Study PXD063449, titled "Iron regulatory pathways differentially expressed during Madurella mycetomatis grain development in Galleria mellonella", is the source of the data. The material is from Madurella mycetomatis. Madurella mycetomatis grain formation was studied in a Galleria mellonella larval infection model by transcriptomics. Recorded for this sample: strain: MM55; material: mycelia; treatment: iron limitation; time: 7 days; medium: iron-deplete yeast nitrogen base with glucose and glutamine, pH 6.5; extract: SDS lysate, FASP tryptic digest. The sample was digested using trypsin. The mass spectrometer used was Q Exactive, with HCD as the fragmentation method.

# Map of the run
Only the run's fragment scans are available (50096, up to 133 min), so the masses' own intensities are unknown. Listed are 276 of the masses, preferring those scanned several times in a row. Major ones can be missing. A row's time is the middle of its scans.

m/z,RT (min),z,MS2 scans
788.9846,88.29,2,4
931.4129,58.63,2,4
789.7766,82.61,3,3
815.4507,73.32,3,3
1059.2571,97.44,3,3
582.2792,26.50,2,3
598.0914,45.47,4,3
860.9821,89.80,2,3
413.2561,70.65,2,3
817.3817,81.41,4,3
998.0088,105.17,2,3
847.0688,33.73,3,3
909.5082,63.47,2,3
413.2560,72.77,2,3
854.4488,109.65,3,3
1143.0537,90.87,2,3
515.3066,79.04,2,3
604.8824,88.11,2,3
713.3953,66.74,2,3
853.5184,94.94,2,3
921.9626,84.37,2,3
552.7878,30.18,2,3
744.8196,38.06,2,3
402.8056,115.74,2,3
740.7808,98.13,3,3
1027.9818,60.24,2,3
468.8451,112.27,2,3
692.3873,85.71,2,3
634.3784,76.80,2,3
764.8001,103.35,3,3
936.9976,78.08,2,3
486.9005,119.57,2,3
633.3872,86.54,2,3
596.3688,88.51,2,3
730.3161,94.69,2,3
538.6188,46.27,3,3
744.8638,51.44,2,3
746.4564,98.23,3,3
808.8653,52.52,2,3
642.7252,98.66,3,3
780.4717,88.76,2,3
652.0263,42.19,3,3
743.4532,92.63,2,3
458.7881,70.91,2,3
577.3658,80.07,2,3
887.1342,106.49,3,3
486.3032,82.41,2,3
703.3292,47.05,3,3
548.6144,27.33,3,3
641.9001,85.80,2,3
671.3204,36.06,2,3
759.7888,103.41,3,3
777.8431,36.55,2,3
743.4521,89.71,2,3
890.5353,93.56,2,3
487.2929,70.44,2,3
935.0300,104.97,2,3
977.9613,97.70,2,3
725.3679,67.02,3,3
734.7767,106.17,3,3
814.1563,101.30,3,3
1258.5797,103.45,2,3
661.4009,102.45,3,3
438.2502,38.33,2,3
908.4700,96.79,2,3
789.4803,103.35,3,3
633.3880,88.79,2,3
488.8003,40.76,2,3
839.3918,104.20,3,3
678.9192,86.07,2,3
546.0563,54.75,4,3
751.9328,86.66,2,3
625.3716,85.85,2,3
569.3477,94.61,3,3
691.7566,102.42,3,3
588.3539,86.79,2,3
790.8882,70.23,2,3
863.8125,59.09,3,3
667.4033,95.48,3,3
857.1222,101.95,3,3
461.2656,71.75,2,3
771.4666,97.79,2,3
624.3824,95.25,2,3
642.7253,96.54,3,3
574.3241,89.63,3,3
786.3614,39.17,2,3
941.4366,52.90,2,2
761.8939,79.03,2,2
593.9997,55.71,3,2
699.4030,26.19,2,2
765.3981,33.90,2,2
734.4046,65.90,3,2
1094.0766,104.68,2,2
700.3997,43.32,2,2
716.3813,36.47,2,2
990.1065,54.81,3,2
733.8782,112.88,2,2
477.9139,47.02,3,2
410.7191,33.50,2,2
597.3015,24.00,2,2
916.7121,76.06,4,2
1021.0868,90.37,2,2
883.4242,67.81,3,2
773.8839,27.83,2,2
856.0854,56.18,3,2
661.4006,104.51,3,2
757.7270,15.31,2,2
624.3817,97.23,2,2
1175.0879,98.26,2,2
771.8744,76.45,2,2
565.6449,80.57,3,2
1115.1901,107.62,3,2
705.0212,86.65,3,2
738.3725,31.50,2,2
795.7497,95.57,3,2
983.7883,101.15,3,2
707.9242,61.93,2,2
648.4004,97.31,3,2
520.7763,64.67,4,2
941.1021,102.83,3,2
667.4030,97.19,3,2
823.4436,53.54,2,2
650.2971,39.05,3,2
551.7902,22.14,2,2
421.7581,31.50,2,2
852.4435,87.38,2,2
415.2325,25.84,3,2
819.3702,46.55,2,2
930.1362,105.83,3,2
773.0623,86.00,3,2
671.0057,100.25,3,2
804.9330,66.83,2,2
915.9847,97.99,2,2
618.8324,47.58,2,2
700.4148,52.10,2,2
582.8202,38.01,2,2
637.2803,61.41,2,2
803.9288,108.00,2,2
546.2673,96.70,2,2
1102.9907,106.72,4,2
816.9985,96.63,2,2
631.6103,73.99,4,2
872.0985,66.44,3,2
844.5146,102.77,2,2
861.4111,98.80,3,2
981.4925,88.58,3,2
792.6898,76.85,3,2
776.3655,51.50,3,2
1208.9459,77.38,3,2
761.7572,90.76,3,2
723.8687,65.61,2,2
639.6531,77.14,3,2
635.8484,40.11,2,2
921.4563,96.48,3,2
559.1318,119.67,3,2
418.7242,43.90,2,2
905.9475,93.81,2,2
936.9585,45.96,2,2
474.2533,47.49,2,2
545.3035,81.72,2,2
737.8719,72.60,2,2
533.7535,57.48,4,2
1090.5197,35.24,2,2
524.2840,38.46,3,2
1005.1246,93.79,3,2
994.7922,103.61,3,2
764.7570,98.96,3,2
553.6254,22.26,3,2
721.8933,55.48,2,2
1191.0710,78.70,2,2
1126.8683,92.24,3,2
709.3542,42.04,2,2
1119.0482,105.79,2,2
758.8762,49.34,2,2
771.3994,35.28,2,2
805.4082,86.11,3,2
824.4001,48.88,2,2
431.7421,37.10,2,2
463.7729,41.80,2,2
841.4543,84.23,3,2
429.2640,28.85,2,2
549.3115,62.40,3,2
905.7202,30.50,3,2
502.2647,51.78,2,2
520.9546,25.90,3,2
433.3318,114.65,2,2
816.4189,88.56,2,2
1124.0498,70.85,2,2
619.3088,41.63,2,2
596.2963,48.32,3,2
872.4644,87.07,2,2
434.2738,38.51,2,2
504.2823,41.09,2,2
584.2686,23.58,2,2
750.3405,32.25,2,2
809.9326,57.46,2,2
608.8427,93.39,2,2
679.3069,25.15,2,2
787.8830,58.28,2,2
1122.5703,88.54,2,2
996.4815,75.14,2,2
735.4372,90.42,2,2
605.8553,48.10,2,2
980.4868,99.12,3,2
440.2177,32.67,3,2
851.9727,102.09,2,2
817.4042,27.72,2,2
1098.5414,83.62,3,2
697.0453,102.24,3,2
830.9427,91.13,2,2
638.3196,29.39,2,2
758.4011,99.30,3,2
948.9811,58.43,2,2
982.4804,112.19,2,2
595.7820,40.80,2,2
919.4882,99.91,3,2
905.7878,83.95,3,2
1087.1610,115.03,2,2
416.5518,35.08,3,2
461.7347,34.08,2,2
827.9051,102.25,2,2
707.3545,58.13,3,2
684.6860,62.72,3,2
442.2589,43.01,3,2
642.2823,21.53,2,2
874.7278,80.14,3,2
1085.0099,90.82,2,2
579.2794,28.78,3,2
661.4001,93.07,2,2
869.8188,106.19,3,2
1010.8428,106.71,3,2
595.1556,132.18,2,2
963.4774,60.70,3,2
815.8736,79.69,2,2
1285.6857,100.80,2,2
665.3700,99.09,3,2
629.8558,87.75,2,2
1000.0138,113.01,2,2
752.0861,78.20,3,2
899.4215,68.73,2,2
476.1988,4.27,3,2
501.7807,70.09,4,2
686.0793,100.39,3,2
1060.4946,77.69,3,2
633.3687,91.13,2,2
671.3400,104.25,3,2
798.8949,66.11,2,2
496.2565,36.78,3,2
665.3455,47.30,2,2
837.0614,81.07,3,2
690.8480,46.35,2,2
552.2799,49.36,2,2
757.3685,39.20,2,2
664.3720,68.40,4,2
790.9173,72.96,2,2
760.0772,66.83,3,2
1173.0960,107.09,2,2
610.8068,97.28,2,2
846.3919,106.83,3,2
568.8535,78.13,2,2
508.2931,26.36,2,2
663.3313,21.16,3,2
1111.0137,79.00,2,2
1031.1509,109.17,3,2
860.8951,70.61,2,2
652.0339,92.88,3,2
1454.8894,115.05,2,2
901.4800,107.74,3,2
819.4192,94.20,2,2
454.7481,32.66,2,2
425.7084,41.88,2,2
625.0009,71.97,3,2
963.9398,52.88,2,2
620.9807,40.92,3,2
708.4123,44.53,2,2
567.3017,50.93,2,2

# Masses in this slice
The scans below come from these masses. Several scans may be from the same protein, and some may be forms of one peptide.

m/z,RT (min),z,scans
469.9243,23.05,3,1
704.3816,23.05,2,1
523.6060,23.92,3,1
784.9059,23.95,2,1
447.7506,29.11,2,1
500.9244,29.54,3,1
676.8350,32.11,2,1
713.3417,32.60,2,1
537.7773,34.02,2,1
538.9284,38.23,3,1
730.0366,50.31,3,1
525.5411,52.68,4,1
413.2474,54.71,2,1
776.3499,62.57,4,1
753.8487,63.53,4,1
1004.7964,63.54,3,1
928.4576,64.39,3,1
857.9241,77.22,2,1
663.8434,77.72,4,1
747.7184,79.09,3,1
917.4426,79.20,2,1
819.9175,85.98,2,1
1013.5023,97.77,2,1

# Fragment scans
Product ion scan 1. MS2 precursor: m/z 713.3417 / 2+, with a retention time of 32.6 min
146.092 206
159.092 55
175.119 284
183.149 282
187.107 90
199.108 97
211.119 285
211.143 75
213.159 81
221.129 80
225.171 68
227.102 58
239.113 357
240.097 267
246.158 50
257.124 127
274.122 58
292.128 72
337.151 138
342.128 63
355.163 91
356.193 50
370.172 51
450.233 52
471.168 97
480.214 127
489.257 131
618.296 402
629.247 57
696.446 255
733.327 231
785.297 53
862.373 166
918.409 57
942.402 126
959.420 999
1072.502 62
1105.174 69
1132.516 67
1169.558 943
Matches:
1) QQPLPEDEWQR	firm
What each peak is: 159.092 is W immonium | 175.119 is y1 | 183.149 is internal PL-CO | 199.108 is internal PE-CO | 211.143 is internal PL | 227.102 is internal PE | 239.113 is b2-H2O | 240.097 is b2-NH3 | 257.124 is b2 | 337.151 is b3-NH3 | 342.128 is internal PED | 450.233 is b4-NH3 | 471.168 is internal PEDE | 480.214 is y7²⁺ | 489.257 is y3 | 618.296 is y4 | 733.327 is y5 | 862.373 is y6 | 942.402 is y7-NH3 | 959.420 is y7 | 1072.502 is y8 | 1169.558 is y9

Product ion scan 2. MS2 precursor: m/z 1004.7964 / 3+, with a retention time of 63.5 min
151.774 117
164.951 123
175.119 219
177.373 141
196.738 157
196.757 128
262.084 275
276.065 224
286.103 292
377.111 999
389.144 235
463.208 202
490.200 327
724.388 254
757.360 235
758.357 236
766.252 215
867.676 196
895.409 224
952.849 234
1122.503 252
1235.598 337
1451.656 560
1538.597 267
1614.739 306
Matches:
1) TC(+57.02)DLLLESIESHYTDLNNHQYYQR	good
What each peak is: 175.119 is y1 | 262.084 is b2 | 276.065 is internal C(+57.02)D | 377.111 is b3 | 490.200 is b4 | 757.360 is y5 | 1122.503 is y8 | 1235.598 is y9 | 1451.656 is y11 | 1614.739 is y12

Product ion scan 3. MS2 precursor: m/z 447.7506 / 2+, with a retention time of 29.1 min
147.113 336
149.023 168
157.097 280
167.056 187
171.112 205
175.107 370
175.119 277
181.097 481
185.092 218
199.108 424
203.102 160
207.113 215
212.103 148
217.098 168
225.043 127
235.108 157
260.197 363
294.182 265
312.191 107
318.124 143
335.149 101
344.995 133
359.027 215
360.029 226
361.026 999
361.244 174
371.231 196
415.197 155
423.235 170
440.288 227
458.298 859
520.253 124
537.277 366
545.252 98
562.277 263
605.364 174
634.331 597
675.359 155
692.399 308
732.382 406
Matches:
1) TTSFPTIK	firm
What each peak is: 147.113 is y1 | 175.107 is a2 | 185.092 is b2-H2O | 203.102 is b2 | 260.197 is y2 | 294.182 is y5-H2O²⁺ | 312.191 is internal PTI | 361.244 is y3 | 440.288 is y4-H2O | 458.298 is y4 | 605.364 is y5 | 692.399 is y6

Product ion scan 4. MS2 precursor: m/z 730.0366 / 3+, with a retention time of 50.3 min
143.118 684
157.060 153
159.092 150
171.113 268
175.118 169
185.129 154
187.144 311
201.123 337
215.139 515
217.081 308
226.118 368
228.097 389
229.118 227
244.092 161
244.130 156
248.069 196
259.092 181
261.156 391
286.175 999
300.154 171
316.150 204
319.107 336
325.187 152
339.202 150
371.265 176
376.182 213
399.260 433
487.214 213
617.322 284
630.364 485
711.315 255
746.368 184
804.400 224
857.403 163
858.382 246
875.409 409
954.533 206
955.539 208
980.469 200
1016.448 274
Matches:
1) GIISDINKEETLEELQDNK	good
What each peak is: 143.118 is a2 | 171.113 is b2 | 244.130 is y2-NH3 | 261.156 is y2 | 316.150 is internal ISD | 376.182 is y3 | 487.214 is y4-NH3 | 617.322 is y5 | 746.368 is y6 | 857.403 is y7-H2O | 858.382 is y7-NH3 | 875.409 is y7

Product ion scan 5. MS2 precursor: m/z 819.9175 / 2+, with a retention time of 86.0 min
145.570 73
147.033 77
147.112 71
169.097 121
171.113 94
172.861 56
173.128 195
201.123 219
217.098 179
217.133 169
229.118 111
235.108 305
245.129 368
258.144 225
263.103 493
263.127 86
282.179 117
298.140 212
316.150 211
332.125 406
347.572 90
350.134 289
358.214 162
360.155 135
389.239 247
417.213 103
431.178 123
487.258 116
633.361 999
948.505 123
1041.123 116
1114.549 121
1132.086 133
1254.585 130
Matches:
1) FDSLDLSIDPFLEK	good
What each peak is: 147.112 is y1 | 173.128 is internal SL-CO | 201.123 is internal SL | 217.133 is internal PF-CO | 229.118 is internal LD | 235.108 is a2 | 245.129 is internal PF | 258.144 is y2-H2O | 263.103 is b2 | 298.140 is internal DSL-H2O | 316.150 is internal DSL | 332.125 is b3-H2O | 350.134 is b3 | 358.214 is internal PFL | 360.155 is internal DPF | 389.239 is y3 | 431.178 is internal DSLD | 487.258 is internal PFLE | 633.361 is y5 | 948.505 is y8

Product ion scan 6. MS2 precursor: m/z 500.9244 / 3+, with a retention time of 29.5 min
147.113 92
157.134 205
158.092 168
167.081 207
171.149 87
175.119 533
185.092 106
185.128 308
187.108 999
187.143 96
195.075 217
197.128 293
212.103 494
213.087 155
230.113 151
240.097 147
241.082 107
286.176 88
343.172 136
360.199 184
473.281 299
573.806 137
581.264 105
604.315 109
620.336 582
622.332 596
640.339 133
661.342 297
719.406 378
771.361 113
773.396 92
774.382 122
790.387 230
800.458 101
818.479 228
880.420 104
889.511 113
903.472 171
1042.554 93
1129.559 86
Matches:
1) QEPSRLEGMLNAR	firm
What each peak is: 158.092 is y1-NH3 | 167.081 is internal PS-H2O | 175.119 is y1 | 185.092 is internal PS | 230.113 is a2 | 240.097 is b2-H2O | 241.082 is b2-NH3 | 343.172 is y3-NH3 | 360.199 is y3 | 473.281 is y4 | 573.806 is y10²⁺ | 581.264 is b5-NH3 | 622.332 is y11²⁺ | 640.339 is internal PSRLEG | 661.342 is y6 | 790.387 is y7 | 880.420 is b8-NH3 | 903.472 is y8 | 1042.554 is y9-NH3

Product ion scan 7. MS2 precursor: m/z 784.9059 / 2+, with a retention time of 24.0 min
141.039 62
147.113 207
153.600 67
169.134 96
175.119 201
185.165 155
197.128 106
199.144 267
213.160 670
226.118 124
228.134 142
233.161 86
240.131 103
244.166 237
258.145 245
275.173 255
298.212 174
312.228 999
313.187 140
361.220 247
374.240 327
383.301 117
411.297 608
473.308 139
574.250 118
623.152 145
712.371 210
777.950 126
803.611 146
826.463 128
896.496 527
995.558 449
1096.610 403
Matches:
1) DNDKTVALVHDVSR	good
What each peak is: 175.119 is y1 | 361.220 is y3 | 574.250 is b5 | 712.371 is y6 | 896.496 is y8 | 995.558 is y9 | 1096.610 is y10

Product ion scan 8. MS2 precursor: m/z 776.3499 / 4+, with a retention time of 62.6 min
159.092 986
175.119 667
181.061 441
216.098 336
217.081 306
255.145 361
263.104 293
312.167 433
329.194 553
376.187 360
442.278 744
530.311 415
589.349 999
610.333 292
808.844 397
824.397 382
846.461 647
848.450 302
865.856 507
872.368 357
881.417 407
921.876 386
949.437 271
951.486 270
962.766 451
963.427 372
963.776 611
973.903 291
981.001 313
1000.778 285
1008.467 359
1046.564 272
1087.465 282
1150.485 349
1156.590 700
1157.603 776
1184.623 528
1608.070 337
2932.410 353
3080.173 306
Matches:
1) SQDEEQVRDHYDRGDDFYAWFLGPR selected as M+1	good
What each peak is: 159.092 is W immonium | 175.119 is y1 | 216.098 is b2 | 255.145 is y2-NH3 | 263.104 is internal DF | 312.167 is y3-NH3 | 329.194 is y3 | 442.278 is y4 | 589.349 is y5 | 846.461 is y7 | 881.417 is y21³⁺ | 962.766 is y23³⁺ | 1087.465 is b9 | 1156.590 is y9 | 1157.603 is y9 isotope

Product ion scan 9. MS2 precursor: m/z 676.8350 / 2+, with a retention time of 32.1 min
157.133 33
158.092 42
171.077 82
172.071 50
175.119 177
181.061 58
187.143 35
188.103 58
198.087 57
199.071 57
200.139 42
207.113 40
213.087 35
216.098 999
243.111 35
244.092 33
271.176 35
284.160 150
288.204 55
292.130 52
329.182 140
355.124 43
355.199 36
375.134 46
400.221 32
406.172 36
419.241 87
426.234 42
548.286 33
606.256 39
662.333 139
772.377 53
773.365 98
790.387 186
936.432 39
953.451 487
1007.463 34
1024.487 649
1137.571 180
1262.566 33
Matches:
1) TNIAYQNEMIR	firm
What each peak is: 158.092 is y1-NH3 | 175.119 is y1 | 188.103 is a2 | 198.087 is b2-H2O | 199.071 is b2-NH3 | 216.098 is b2 | 244.092 is internal NE | 271.176 is y2-NH3 | 288.204 is y2 | 292.130 is internal YQ | 329.182 is b3 | 375.134 is internal NEM | 400.221 is b4 | 406.172 is internal YQN | 419.241 is y3 | 548.286 is y4 | 662.333 is y5 | 772.377 is y6-H2O | 773.365 is y6-NH3 | 790.387 is y6 | 936.432 is y7-NH3 | 953.451 is y7 | 1007.463 is y8-NH3 | 1024.487 is y8 | 1137.571 is y9

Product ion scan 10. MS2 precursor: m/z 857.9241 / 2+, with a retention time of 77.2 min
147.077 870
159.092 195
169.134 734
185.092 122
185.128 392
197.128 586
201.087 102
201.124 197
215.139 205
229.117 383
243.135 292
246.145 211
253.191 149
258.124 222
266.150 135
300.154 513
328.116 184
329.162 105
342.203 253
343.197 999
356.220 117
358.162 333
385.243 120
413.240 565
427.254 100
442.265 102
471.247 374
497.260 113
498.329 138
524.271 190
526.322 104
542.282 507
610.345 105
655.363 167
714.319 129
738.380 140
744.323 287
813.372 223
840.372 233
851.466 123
Matches:
1) AWAEANAVEFPSVPVQ	good
What each peak is: 147.077 is y1 | 159.092 is W immonium | 229.117 is y2-NH3 | 246.145 is y2 | 258.124 is b2 | 300.154 is internal AVE | 329.162 is b3 | 343.197 is y3 | 442.265 is y4 | 714.319 is b7

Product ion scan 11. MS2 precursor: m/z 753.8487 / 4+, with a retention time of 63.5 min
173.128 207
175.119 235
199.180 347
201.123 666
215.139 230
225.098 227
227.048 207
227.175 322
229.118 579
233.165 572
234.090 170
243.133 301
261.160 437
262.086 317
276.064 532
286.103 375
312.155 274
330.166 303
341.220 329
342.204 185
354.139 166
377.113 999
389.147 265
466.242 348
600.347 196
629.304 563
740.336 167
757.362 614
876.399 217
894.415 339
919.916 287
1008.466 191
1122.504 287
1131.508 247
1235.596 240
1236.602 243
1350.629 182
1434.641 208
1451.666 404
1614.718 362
Same neutral mass as scan 2, in a different charge state and at about the same time. Recurring here: scan 2's b2, b3, y1, y5, y8, y9, y11 and y12.
Matches:
1) TC(+57.02)DLLLESIESHYTDLNNHQYYQR	firm
What each peak is: 173.128 is internal SI-CO | 175.119 is y1 | 199.180 is internal LL-CO | 201.123 is internal SI | 215.139 is internal LE-CO | 225.098 is internal SH | 227.175 is internal LL | 229.118 is internal DL | 234.090 is a2 | 243.133 is internal LE | 262.086 is b2 | 276.064 is internal C(+57.02)D | 312.155 is internal LES-H2O | 330.166 is internal LES | 342.204 is internal DLL | 354.139 is internal ESH | 377.113 is b3 | 389.147 is internal C(+57.02)DL | 466.242 is y3 | 629.304 is y4 | 740.336 is y5-NH3 | 757.362 is y5 | 876.399 is y13²⁺ | 894.415 is y6 | 919.916 is y14²⁺ | 1008.466 is y7 | 1122.504 is y8 | 1235.596 is y9 | 1236.602 is y9 isotope | 1350.629 is y10 | 1434.641 is y11-NH3 | 1451.666 is y11 | 1614.718 is y12

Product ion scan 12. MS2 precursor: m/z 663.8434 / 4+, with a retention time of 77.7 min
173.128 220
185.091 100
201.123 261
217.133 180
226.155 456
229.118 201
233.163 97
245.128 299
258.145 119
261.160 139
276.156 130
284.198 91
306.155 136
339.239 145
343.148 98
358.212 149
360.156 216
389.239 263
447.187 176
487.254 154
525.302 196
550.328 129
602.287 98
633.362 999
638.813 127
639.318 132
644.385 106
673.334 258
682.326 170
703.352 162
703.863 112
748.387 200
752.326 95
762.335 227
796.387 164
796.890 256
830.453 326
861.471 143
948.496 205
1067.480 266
Relative to scan 5, this peptide measures about 1013.52 Da heavier. Recurring here: scan 5's y3, y5 and y8.
Matches:
1) DAPKLPAHPSFDSLDLSIDPFLEK	good
What each peak is: 173.128 is internal SL-CO | 185.091 is internal PS | 201.123 is internal SL | 217.133 is internal PF-CO | 226.155 is internal PK | 229.118 is internal LD | 233.163 is internal FL-CO | 245.128 is internal PF | 258.145 is y2-H2O | 261.160 is internal FL | 276.156 is y2 | 306.155 is internal PAH | 339.239 is internal PKL | 358.212 is internal PFL | 360.156 is internal DPF | 389.239 is y3 | 447.187 is internal PSFD | 487.254 is internal PFLE | 525.302 is b5 | 633.362 is y5 | 638.813 is b12²⁺ | 639.318 is b12²⁺ isotope | 644.385 is internal PKLPAH | 673.334 is b13-H2O²⁺ | 682.326 is b13²⁺ | 748.387 is y6 | 796.387 is b15²⁺ | 796.890 is b15²⁺ isotope | 830.453 is b8 | 861.471 is y7 | 948.496 is y8

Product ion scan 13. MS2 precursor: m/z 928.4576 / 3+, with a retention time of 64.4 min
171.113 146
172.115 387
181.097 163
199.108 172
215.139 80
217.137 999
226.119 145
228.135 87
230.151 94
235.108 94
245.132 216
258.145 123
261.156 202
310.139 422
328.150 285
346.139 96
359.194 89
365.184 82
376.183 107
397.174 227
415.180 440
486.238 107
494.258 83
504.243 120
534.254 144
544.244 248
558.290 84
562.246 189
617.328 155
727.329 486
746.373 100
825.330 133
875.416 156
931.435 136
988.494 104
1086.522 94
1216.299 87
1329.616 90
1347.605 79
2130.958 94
Against scan 4, the neutral mass is about 595.26 Da heavier. Shared peaks include that scan's y2, y3, y5, y6 and y7.
Matches:
1) MIYTSGIISDINKEETLEELQDNK	good
What each peak is: 217.137 is a2 | 245.132 is b2 | 258.145 is internal SGI | 261.156 is y2 | 359.194 is internal TSGI | 376.183 is y3 | 486.238 is y4-H2O | 504.243 is y4 | 617.328 is y5 | 746.373 is y6 | 875.416 is y7 | 988.494 is y8 | 1329.616 is y11-H2O

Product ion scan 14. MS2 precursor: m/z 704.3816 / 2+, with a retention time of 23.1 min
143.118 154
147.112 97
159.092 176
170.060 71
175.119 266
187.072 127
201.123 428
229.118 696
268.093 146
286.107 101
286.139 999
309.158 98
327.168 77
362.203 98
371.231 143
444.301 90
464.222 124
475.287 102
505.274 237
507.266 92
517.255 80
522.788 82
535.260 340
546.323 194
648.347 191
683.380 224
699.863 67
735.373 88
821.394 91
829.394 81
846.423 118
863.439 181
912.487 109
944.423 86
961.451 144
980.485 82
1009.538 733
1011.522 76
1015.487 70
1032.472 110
Matches:
1) VEGIPTQHALSGAK	firm
What each peak is: 147.112 is y1 | 187.072 is internal EG | 201.123 is a2 | 229.118 is b2 | 286.139 is b3 | 309.158 is internal PTQ-H2O | 327.168 is internal PTQ | 362.203 is y4 | 464.222 is internal PTQH | 475.287 is y5 | 505.274 is y10²⁺ | 535.260 is internal PTQHA | 546.323 is y6 | 648.347 is internal PTQHAL | 683.380 is y7 | 912.487 is y9 | 1009.538 is y10

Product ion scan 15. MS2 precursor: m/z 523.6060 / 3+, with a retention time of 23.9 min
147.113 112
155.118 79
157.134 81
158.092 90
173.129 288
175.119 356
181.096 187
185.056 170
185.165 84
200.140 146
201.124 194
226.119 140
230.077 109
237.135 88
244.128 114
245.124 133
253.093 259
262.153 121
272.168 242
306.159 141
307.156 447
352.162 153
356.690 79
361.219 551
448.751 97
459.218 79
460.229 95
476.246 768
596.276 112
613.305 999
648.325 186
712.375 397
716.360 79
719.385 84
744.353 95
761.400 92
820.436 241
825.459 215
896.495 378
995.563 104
The same neutral mass as scan 7, at another charge and at about the same time. Recurring here: scan 7's y1, y3, y6, y8 and y9.
Matches:
1) DNDKTVALVHDVSR	firm
What each peak is: 158.092 is y1-NH3 | 173.129 is internal TV-CO | 175.119 is y1 | 201.124 is internal TV | 230.077 is b2 | 237.135 is internal VH | 244.128 is internal DK | 245.124 is y2-NH3 | 253.093 is internal HD | 262.153 is y2 | 307.156 is y5²⁺ | 352.162 is internal VHD | 356.690 is y6²⁺ | 361.219 is y3 | 448.751 is y8²⁺ | 459.218 is y4-NH3 | 476.246 is y4 | 596.276 is y5-NH3 | 613.305 is y5 | 712.375 is y6 | 716.360 is a7 | 744.353 is b7 | 825.459 is y7 | 896.495 is y8 | 995.563 is y9

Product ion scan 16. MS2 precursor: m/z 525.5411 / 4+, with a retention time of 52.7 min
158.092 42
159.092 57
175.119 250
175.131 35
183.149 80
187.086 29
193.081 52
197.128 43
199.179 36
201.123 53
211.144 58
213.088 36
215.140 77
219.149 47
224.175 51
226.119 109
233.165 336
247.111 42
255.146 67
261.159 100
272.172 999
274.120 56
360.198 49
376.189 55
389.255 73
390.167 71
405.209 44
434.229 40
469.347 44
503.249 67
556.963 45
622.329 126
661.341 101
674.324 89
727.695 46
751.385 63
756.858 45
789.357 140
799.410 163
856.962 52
Relative to scan 6, this peptide measures about 598.38 Da heavier. Shared peaks include scan 6's y1, y3, y6 and y11²⁺.
Matches:
1) LFKLPQEPSRLEGMLNAR	good
What each peak is: 158.092 is y1-NH3 | 175.119 is y1 | 233.165 is a2 | 261.159 is b2 | 360.198 is y3 | 389.255 is b3 | 622.329 is y11²⁺ | 661.341 is y6 | 799.410 is y14²⁺

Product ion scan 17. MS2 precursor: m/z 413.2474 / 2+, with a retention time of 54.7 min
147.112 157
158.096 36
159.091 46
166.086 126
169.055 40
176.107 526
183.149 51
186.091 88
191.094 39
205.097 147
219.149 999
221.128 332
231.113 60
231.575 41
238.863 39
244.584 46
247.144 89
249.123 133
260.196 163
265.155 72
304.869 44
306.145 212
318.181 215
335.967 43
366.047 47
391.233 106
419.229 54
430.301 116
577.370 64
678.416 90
Matches:
1) FTFGLIK	firm
What each peak is: 147.112 is y1 | 221.128 is a2 | 231.113 is b2-H2O | 249.123 is b2 | 260.196 is y2 | 306.145 is internal TFG | 318.181 is internal FGL | 419.229 is internal TFGL | 430.301 is y4 | 577.370 is y5 | 678.416 is y6

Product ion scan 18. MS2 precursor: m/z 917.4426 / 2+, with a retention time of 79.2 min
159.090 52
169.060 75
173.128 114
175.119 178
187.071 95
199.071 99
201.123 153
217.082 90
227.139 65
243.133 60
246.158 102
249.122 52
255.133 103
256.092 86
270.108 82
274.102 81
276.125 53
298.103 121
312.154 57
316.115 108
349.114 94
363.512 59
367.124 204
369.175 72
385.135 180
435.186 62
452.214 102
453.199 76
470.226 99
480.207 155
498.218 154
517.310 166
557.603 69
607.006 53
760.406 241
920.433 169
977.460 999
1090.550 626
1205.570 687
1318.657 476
Matches:
1) EGESLLDIGC(+57.02)GWGTLAR	firm
What each peak is: 159.090 is W immonium | 169.060 is b2-H2O | 173.128 is internal SL-CO | 175.119 is y1 | 187.071 is b2 | 199.071 is internal ES-H2O | 201.123 is internal SL | 217.082 is internal ES | 246.158 is y2 | 256.092 is internal GES-H2O | 274.102 is internal GES | 298.103 is b3-H2O | 316.115 is b3 | 385.135 is b4-H2O | 452.214 is y8-NH3²⁺ | 498.218 is b5-H2O | 517.310 is y5 | 760.406 is y7 | 920.433 is y8 | 977.460 is y9 | 1090.550 is y10 | 1205.570 is y11 | 1318.657 is y12

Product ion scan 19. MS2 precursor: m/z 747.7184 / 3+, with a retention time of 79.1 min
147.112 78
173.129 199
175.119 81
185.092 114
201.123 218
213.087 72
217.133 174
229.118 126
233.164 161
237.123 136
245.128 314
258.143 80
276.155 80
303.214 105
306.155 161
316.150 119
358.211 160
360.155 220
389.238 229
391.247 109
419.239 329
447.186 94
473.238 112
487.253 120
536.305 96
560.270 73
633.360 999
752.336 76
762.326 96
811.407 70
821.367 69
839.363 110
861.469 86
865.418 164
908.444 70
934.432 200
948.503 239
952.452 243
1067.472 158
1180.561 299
Relative to scan 12, the neutral mass is about 411.21 Da lighter. The peaks in common include that scan's y2, y3, y5, y7 and y8. Moved by the same mass: that scan's b8 to 419.239 (b4 here).
Matches:
1) LPAHPSFDSLDLSIDPFLEK	firm
What each peak is: 147.112 is y1 | 173.129 is internal SL-CO | 185.092 is internal PS | 201.123 is internal SL | 213.087 is internal DP | 217.133 is internal PF-CO | 229.118 is internal LD | 245.128 is internal PF | 258.143 is y2-H2O | 276.155 is y2 | 306.155 is internal PAH | 316.150 is internal DSL | 358.211 is internal PFL | 360.155 is internal DPF | 389.238 is y3 | 391.247 is a4 | 419.239 is b4 | 447.186 is internal PSFD | 473.238 is internal IDPF | 487.253 is internal PFLE | 536.305 is y4 | 633.360 is y5 | 811.407 is y14-NH3²⁺ | 861.469 is y7 | 865.418 is b8 | 934.432 is b9-H2O | 948.503 is y8 | 952.452 is b9 | 1180.561 is b11

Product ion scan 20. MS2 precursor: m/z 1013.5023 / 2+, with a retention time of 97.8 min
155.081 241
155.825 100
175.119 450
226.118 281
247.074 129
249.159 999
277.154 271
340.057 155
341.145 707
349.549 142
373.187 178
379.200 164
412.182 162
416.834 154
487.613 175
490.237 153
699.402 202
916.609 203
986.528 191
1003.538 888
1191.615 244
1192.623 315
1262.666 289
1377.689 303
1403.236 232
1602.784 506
Matches:
1) YIFPGADASTPLGWFIDR	good
What each peak is: 155.081 is internal PG | 175.119 is y1 | 226.118 is internal PGA | 249.159 is a2 | 277.154 is b2 | 341.145 is internal PGAD | 373.187 is internal FPGA | 412.182 is internal PGADA | 1003.538 is y8 | 1191.615 is y10 | 1192.623 is y10 isotope | 1262.666 is y11 | 1377.689 is y12 | 1602.784 is y15

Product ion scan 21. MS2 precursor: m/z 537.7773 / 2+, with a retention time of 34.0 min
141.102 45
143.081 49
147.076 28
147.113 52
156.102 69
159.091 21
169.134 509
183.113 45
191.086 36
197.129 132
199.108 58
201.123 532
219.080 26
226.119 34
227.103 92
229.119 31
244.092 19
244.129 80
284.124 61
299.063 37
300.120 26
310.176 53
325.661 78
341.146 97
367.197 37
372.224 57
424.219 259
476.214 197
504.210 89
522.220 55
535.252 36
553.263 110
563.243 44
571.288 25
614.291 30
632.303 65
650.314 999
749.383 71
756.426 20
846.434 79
Matches:
1) DIPVPEGGYK	firm
What each peak is: 147.113 is y1 | 169.134 is internal PV-CO | 197.129 is internal PV | 199.108 is internal PE-CO | 201.123 is a2 | 227.103 is internal PE | 229.119 is b2 | 244.092 is internal EGG | 284.124 is internal PEG | 310.176 is y2 | 325.661 is y6²⁺ | 341.146 is internal PEGG | 367.197 is y3 | 424.219 is y4 | 504.210 is internal PEGGY | 535.252 is y5-H2O | 553.263 is y5 | 632.303 is y6-H2O | 650.314 is y6 | 749.383 is y7 | 846.434 is y8

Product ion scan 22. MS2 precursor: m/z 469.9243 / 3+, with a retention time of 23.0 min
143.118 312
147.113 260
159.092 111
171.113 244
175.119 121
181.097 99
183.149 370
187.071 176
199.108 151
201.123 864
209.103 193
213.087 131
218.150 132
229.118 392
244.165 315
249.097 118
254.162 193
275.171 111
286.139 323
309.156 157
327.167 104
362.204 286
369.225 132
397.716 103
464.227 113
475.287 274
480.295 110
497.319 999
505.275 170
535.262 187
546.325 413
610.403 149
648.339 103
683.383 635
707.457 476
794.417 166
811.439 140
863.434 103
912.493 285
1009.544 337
Same neutral mass as scan 14, at another charge and at about the same time. The peaks in common include scan 14's y1, y4, y5, y6, y7, y9, y10 and y10²⁺.
Matches:
1) VEGIPTQHALSGAK	firm
What each peak is: 143.118 is internal GI-CO | 147.113 is y1 | 171.113 is internal GI | 181.097 is internal PT-H2O | 187.071 is internal EG | 199.108 is internal PT | 201.123 is a2 | 209.103 is internal HA | 218.150 is y2 | 229.118 is b2 | 275.171 is y3 | 286.139 is b3 | 309.156 is internal PTQ-H2O | 327.167 is internal PTQ | 362.204 is y4 | 397.716 is y8-NH3²⁺ | 464.227 is internal PTQH | 475.287 is y5 | 505.275 is y10²⁺ | 535.262 is internal PTQHA | 546.325 is y6 | 683.383 is y7 | 794.417 is y8-NH3 | 811.439 is y8 | 912.493 is y9 | 1009.544 is y10

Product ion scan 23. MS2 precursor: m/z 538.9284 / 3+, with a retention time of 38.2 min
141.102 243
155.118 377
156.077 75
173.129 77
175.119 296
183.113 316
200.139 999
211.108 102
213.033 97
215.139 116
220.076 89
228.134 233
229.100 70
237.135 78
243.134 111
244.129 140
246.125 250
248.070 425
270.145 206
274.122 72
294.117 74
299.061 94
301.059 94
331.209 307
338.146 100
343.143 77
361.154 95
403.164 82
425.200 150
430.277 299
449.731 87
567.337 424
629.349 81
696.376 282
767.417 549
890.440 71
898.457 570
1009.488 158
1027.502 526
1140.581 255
Matches:
1) NISC(+57.02)LEMAEHVGVR	firm
What each peak is: 175.119 is y1 | 200.139 is a2 | 211.108 is b2-NH3 | 215.139 is internal LE-CO | 220.076 is internal SC(+57.02)-CO | 228.134 is b2 | 237.135 is internal HV | 243.134 is internal LE | 246.125 is internal C(+57.02)L-CO | 248.070 is internal SC(+57.02) | 274.122 is internal C(+57.02)L | 331.209 is y3 | 338.146 is internal AEH | 343.143 is internal ISC(+57.02)-H2O | 361.154 is internal ISC(+57.02) | 403.164 is internal C(+57.02)LE | 430.277 is y4 | 449.731 is y8²⁺ | 567.337 is y5 | 696.376 is y6 | 767.417 is y7 | 898.457 is y8 | 1009.488 is y9-H2O | 1027.502 is y9 | 1140.581 is y10

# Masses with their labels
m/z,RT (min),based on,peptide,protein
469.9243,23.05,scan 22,VEGIPTQHALSGAK,sphingolipid C(9)-methyltransferase (A0A175W8H5)
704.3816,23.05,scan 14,VEGIPTQHALSGAK,sphingolipid C(9)-methyltransferase (A0A175W8H5)
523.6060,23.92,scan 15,DNDKTVALVHDVSR,Eukaryotic translation initiation factor 3 subunit H (A0A175WEG5)
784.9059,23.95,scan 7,DNDKTVALVHDVSR,Eukaryotic translation initiation factor 3 subunit H (A0A175WEG5)
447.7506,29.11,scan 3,TTSFPTIK,sphingolipid C(9)-methyltransferase (A0A175W8H5)
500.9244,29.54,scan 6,QEPSRLEGMLNAR,Eukaryotic translation initiation factor 3 subunit H (A0A175WEG5)
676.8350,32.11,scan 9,TNIAYQNEMIR,Eukaryotic translation initiation factor 3 subunit H (A0A175WEG5)
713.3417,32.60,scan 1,QQPLPEDEWQR,Eukaryotic translation initiation factor 3 subunit H (A0A175WEG5)
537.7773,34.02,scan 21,DIPVPEGGYK,sphingolipid C(9)-methyltransferase (A0A175W8H5)
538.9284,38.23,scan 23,NISC(+57.02)LEMAEHVGVR,sphingolipid C(9)-methyltransferase (A0A175W8H5)
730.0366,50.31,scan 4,GIISDINKEETLEELQDNK,sphingolipid C(9)-methyltransferase (A0A175W8H5)
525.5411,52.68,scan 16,LFKLPQEPSRLEGMLNAR,Eukaryotic translation initiation factor 3 subunit H (A0A175WEG5)
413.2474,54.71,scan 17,FTFGLIK,sphingolipid C(9)-methyltransferase (A0A175W8H5)
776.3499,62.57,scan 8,SQDEEQVRDHYDRGDDFYAWFLGPR selected as M+1,sphingolipid C(9)-methyltransferase (A0A175W8H5)
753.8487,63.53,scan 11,TC(+57.02)DLLLESIESHYTDLNNHQYYQR,Eukaryotic translation initiation factor 3 subunit H (A0A175WEG5)
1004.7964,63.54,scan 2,TC(+57.02)DLLLESIESHYTDLNNHQYYQR,Eukaryotic translation initiation factor 3 subunit H (A0A175WEG5)
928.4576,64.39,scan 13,MIYTSGIISDINKEETLEELQDNK,sphingolipid C(9)-methyltransferase (A0A175W8H5)
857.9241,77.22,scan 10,AWAEANAVEFPSVPVQ,sphingolipid C(9)-methyltransferase (A0A175W8H5)
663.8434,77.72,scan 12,DAPKLPAHPSFDSLDLSIDPFLEK,Eukaryotic translation initiation factor 3 subunit H (A0A175WEG5)
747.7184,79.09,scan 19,LPAHPSFDSLDLSIDPFLEK,Eukaryotic translation initiation factor 3 subunit H (A0A175WEG5)
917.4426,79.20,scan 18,EGESLLDIGC(+57.02)GWGTLAR,sphingolipid C(9)-methyltransferase (A0A175W8H5)
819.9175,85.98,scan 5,FDSLDLSIDPFLEK,Eukaryotic translation initiation factor 3 subunit H (A0A175WEG5)
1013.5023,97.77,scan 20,YIFPGADASTPLGWFIDR,sphingolipid C(9)-methyltransferase (A0A175W8H5)

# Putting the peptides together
- Scans 1, 2, 5, 6, 7, 9, 11, 12, 15, 16 and 19: 9 peptides of Eukaryotic translation initiation factor 3 subunit H (MMYC01_200896, A0A175WEG5). These scans cover residues 82-92, 130-143, 246-293 and 321-349 of its 379 residues.
- Scans 3, 4, 8, 10, 13, 14, 17, 18, 20, 21, 22 and 23: 11 peptides of sphingolipid C(9)-methyltransferase (MMYC01_203310, A0A175W8H5). These scans cover residues 37-44, 178-184, 200-248, 260-276, 322-345, 389-406, 487-500 and 509-524 of its 524 residues.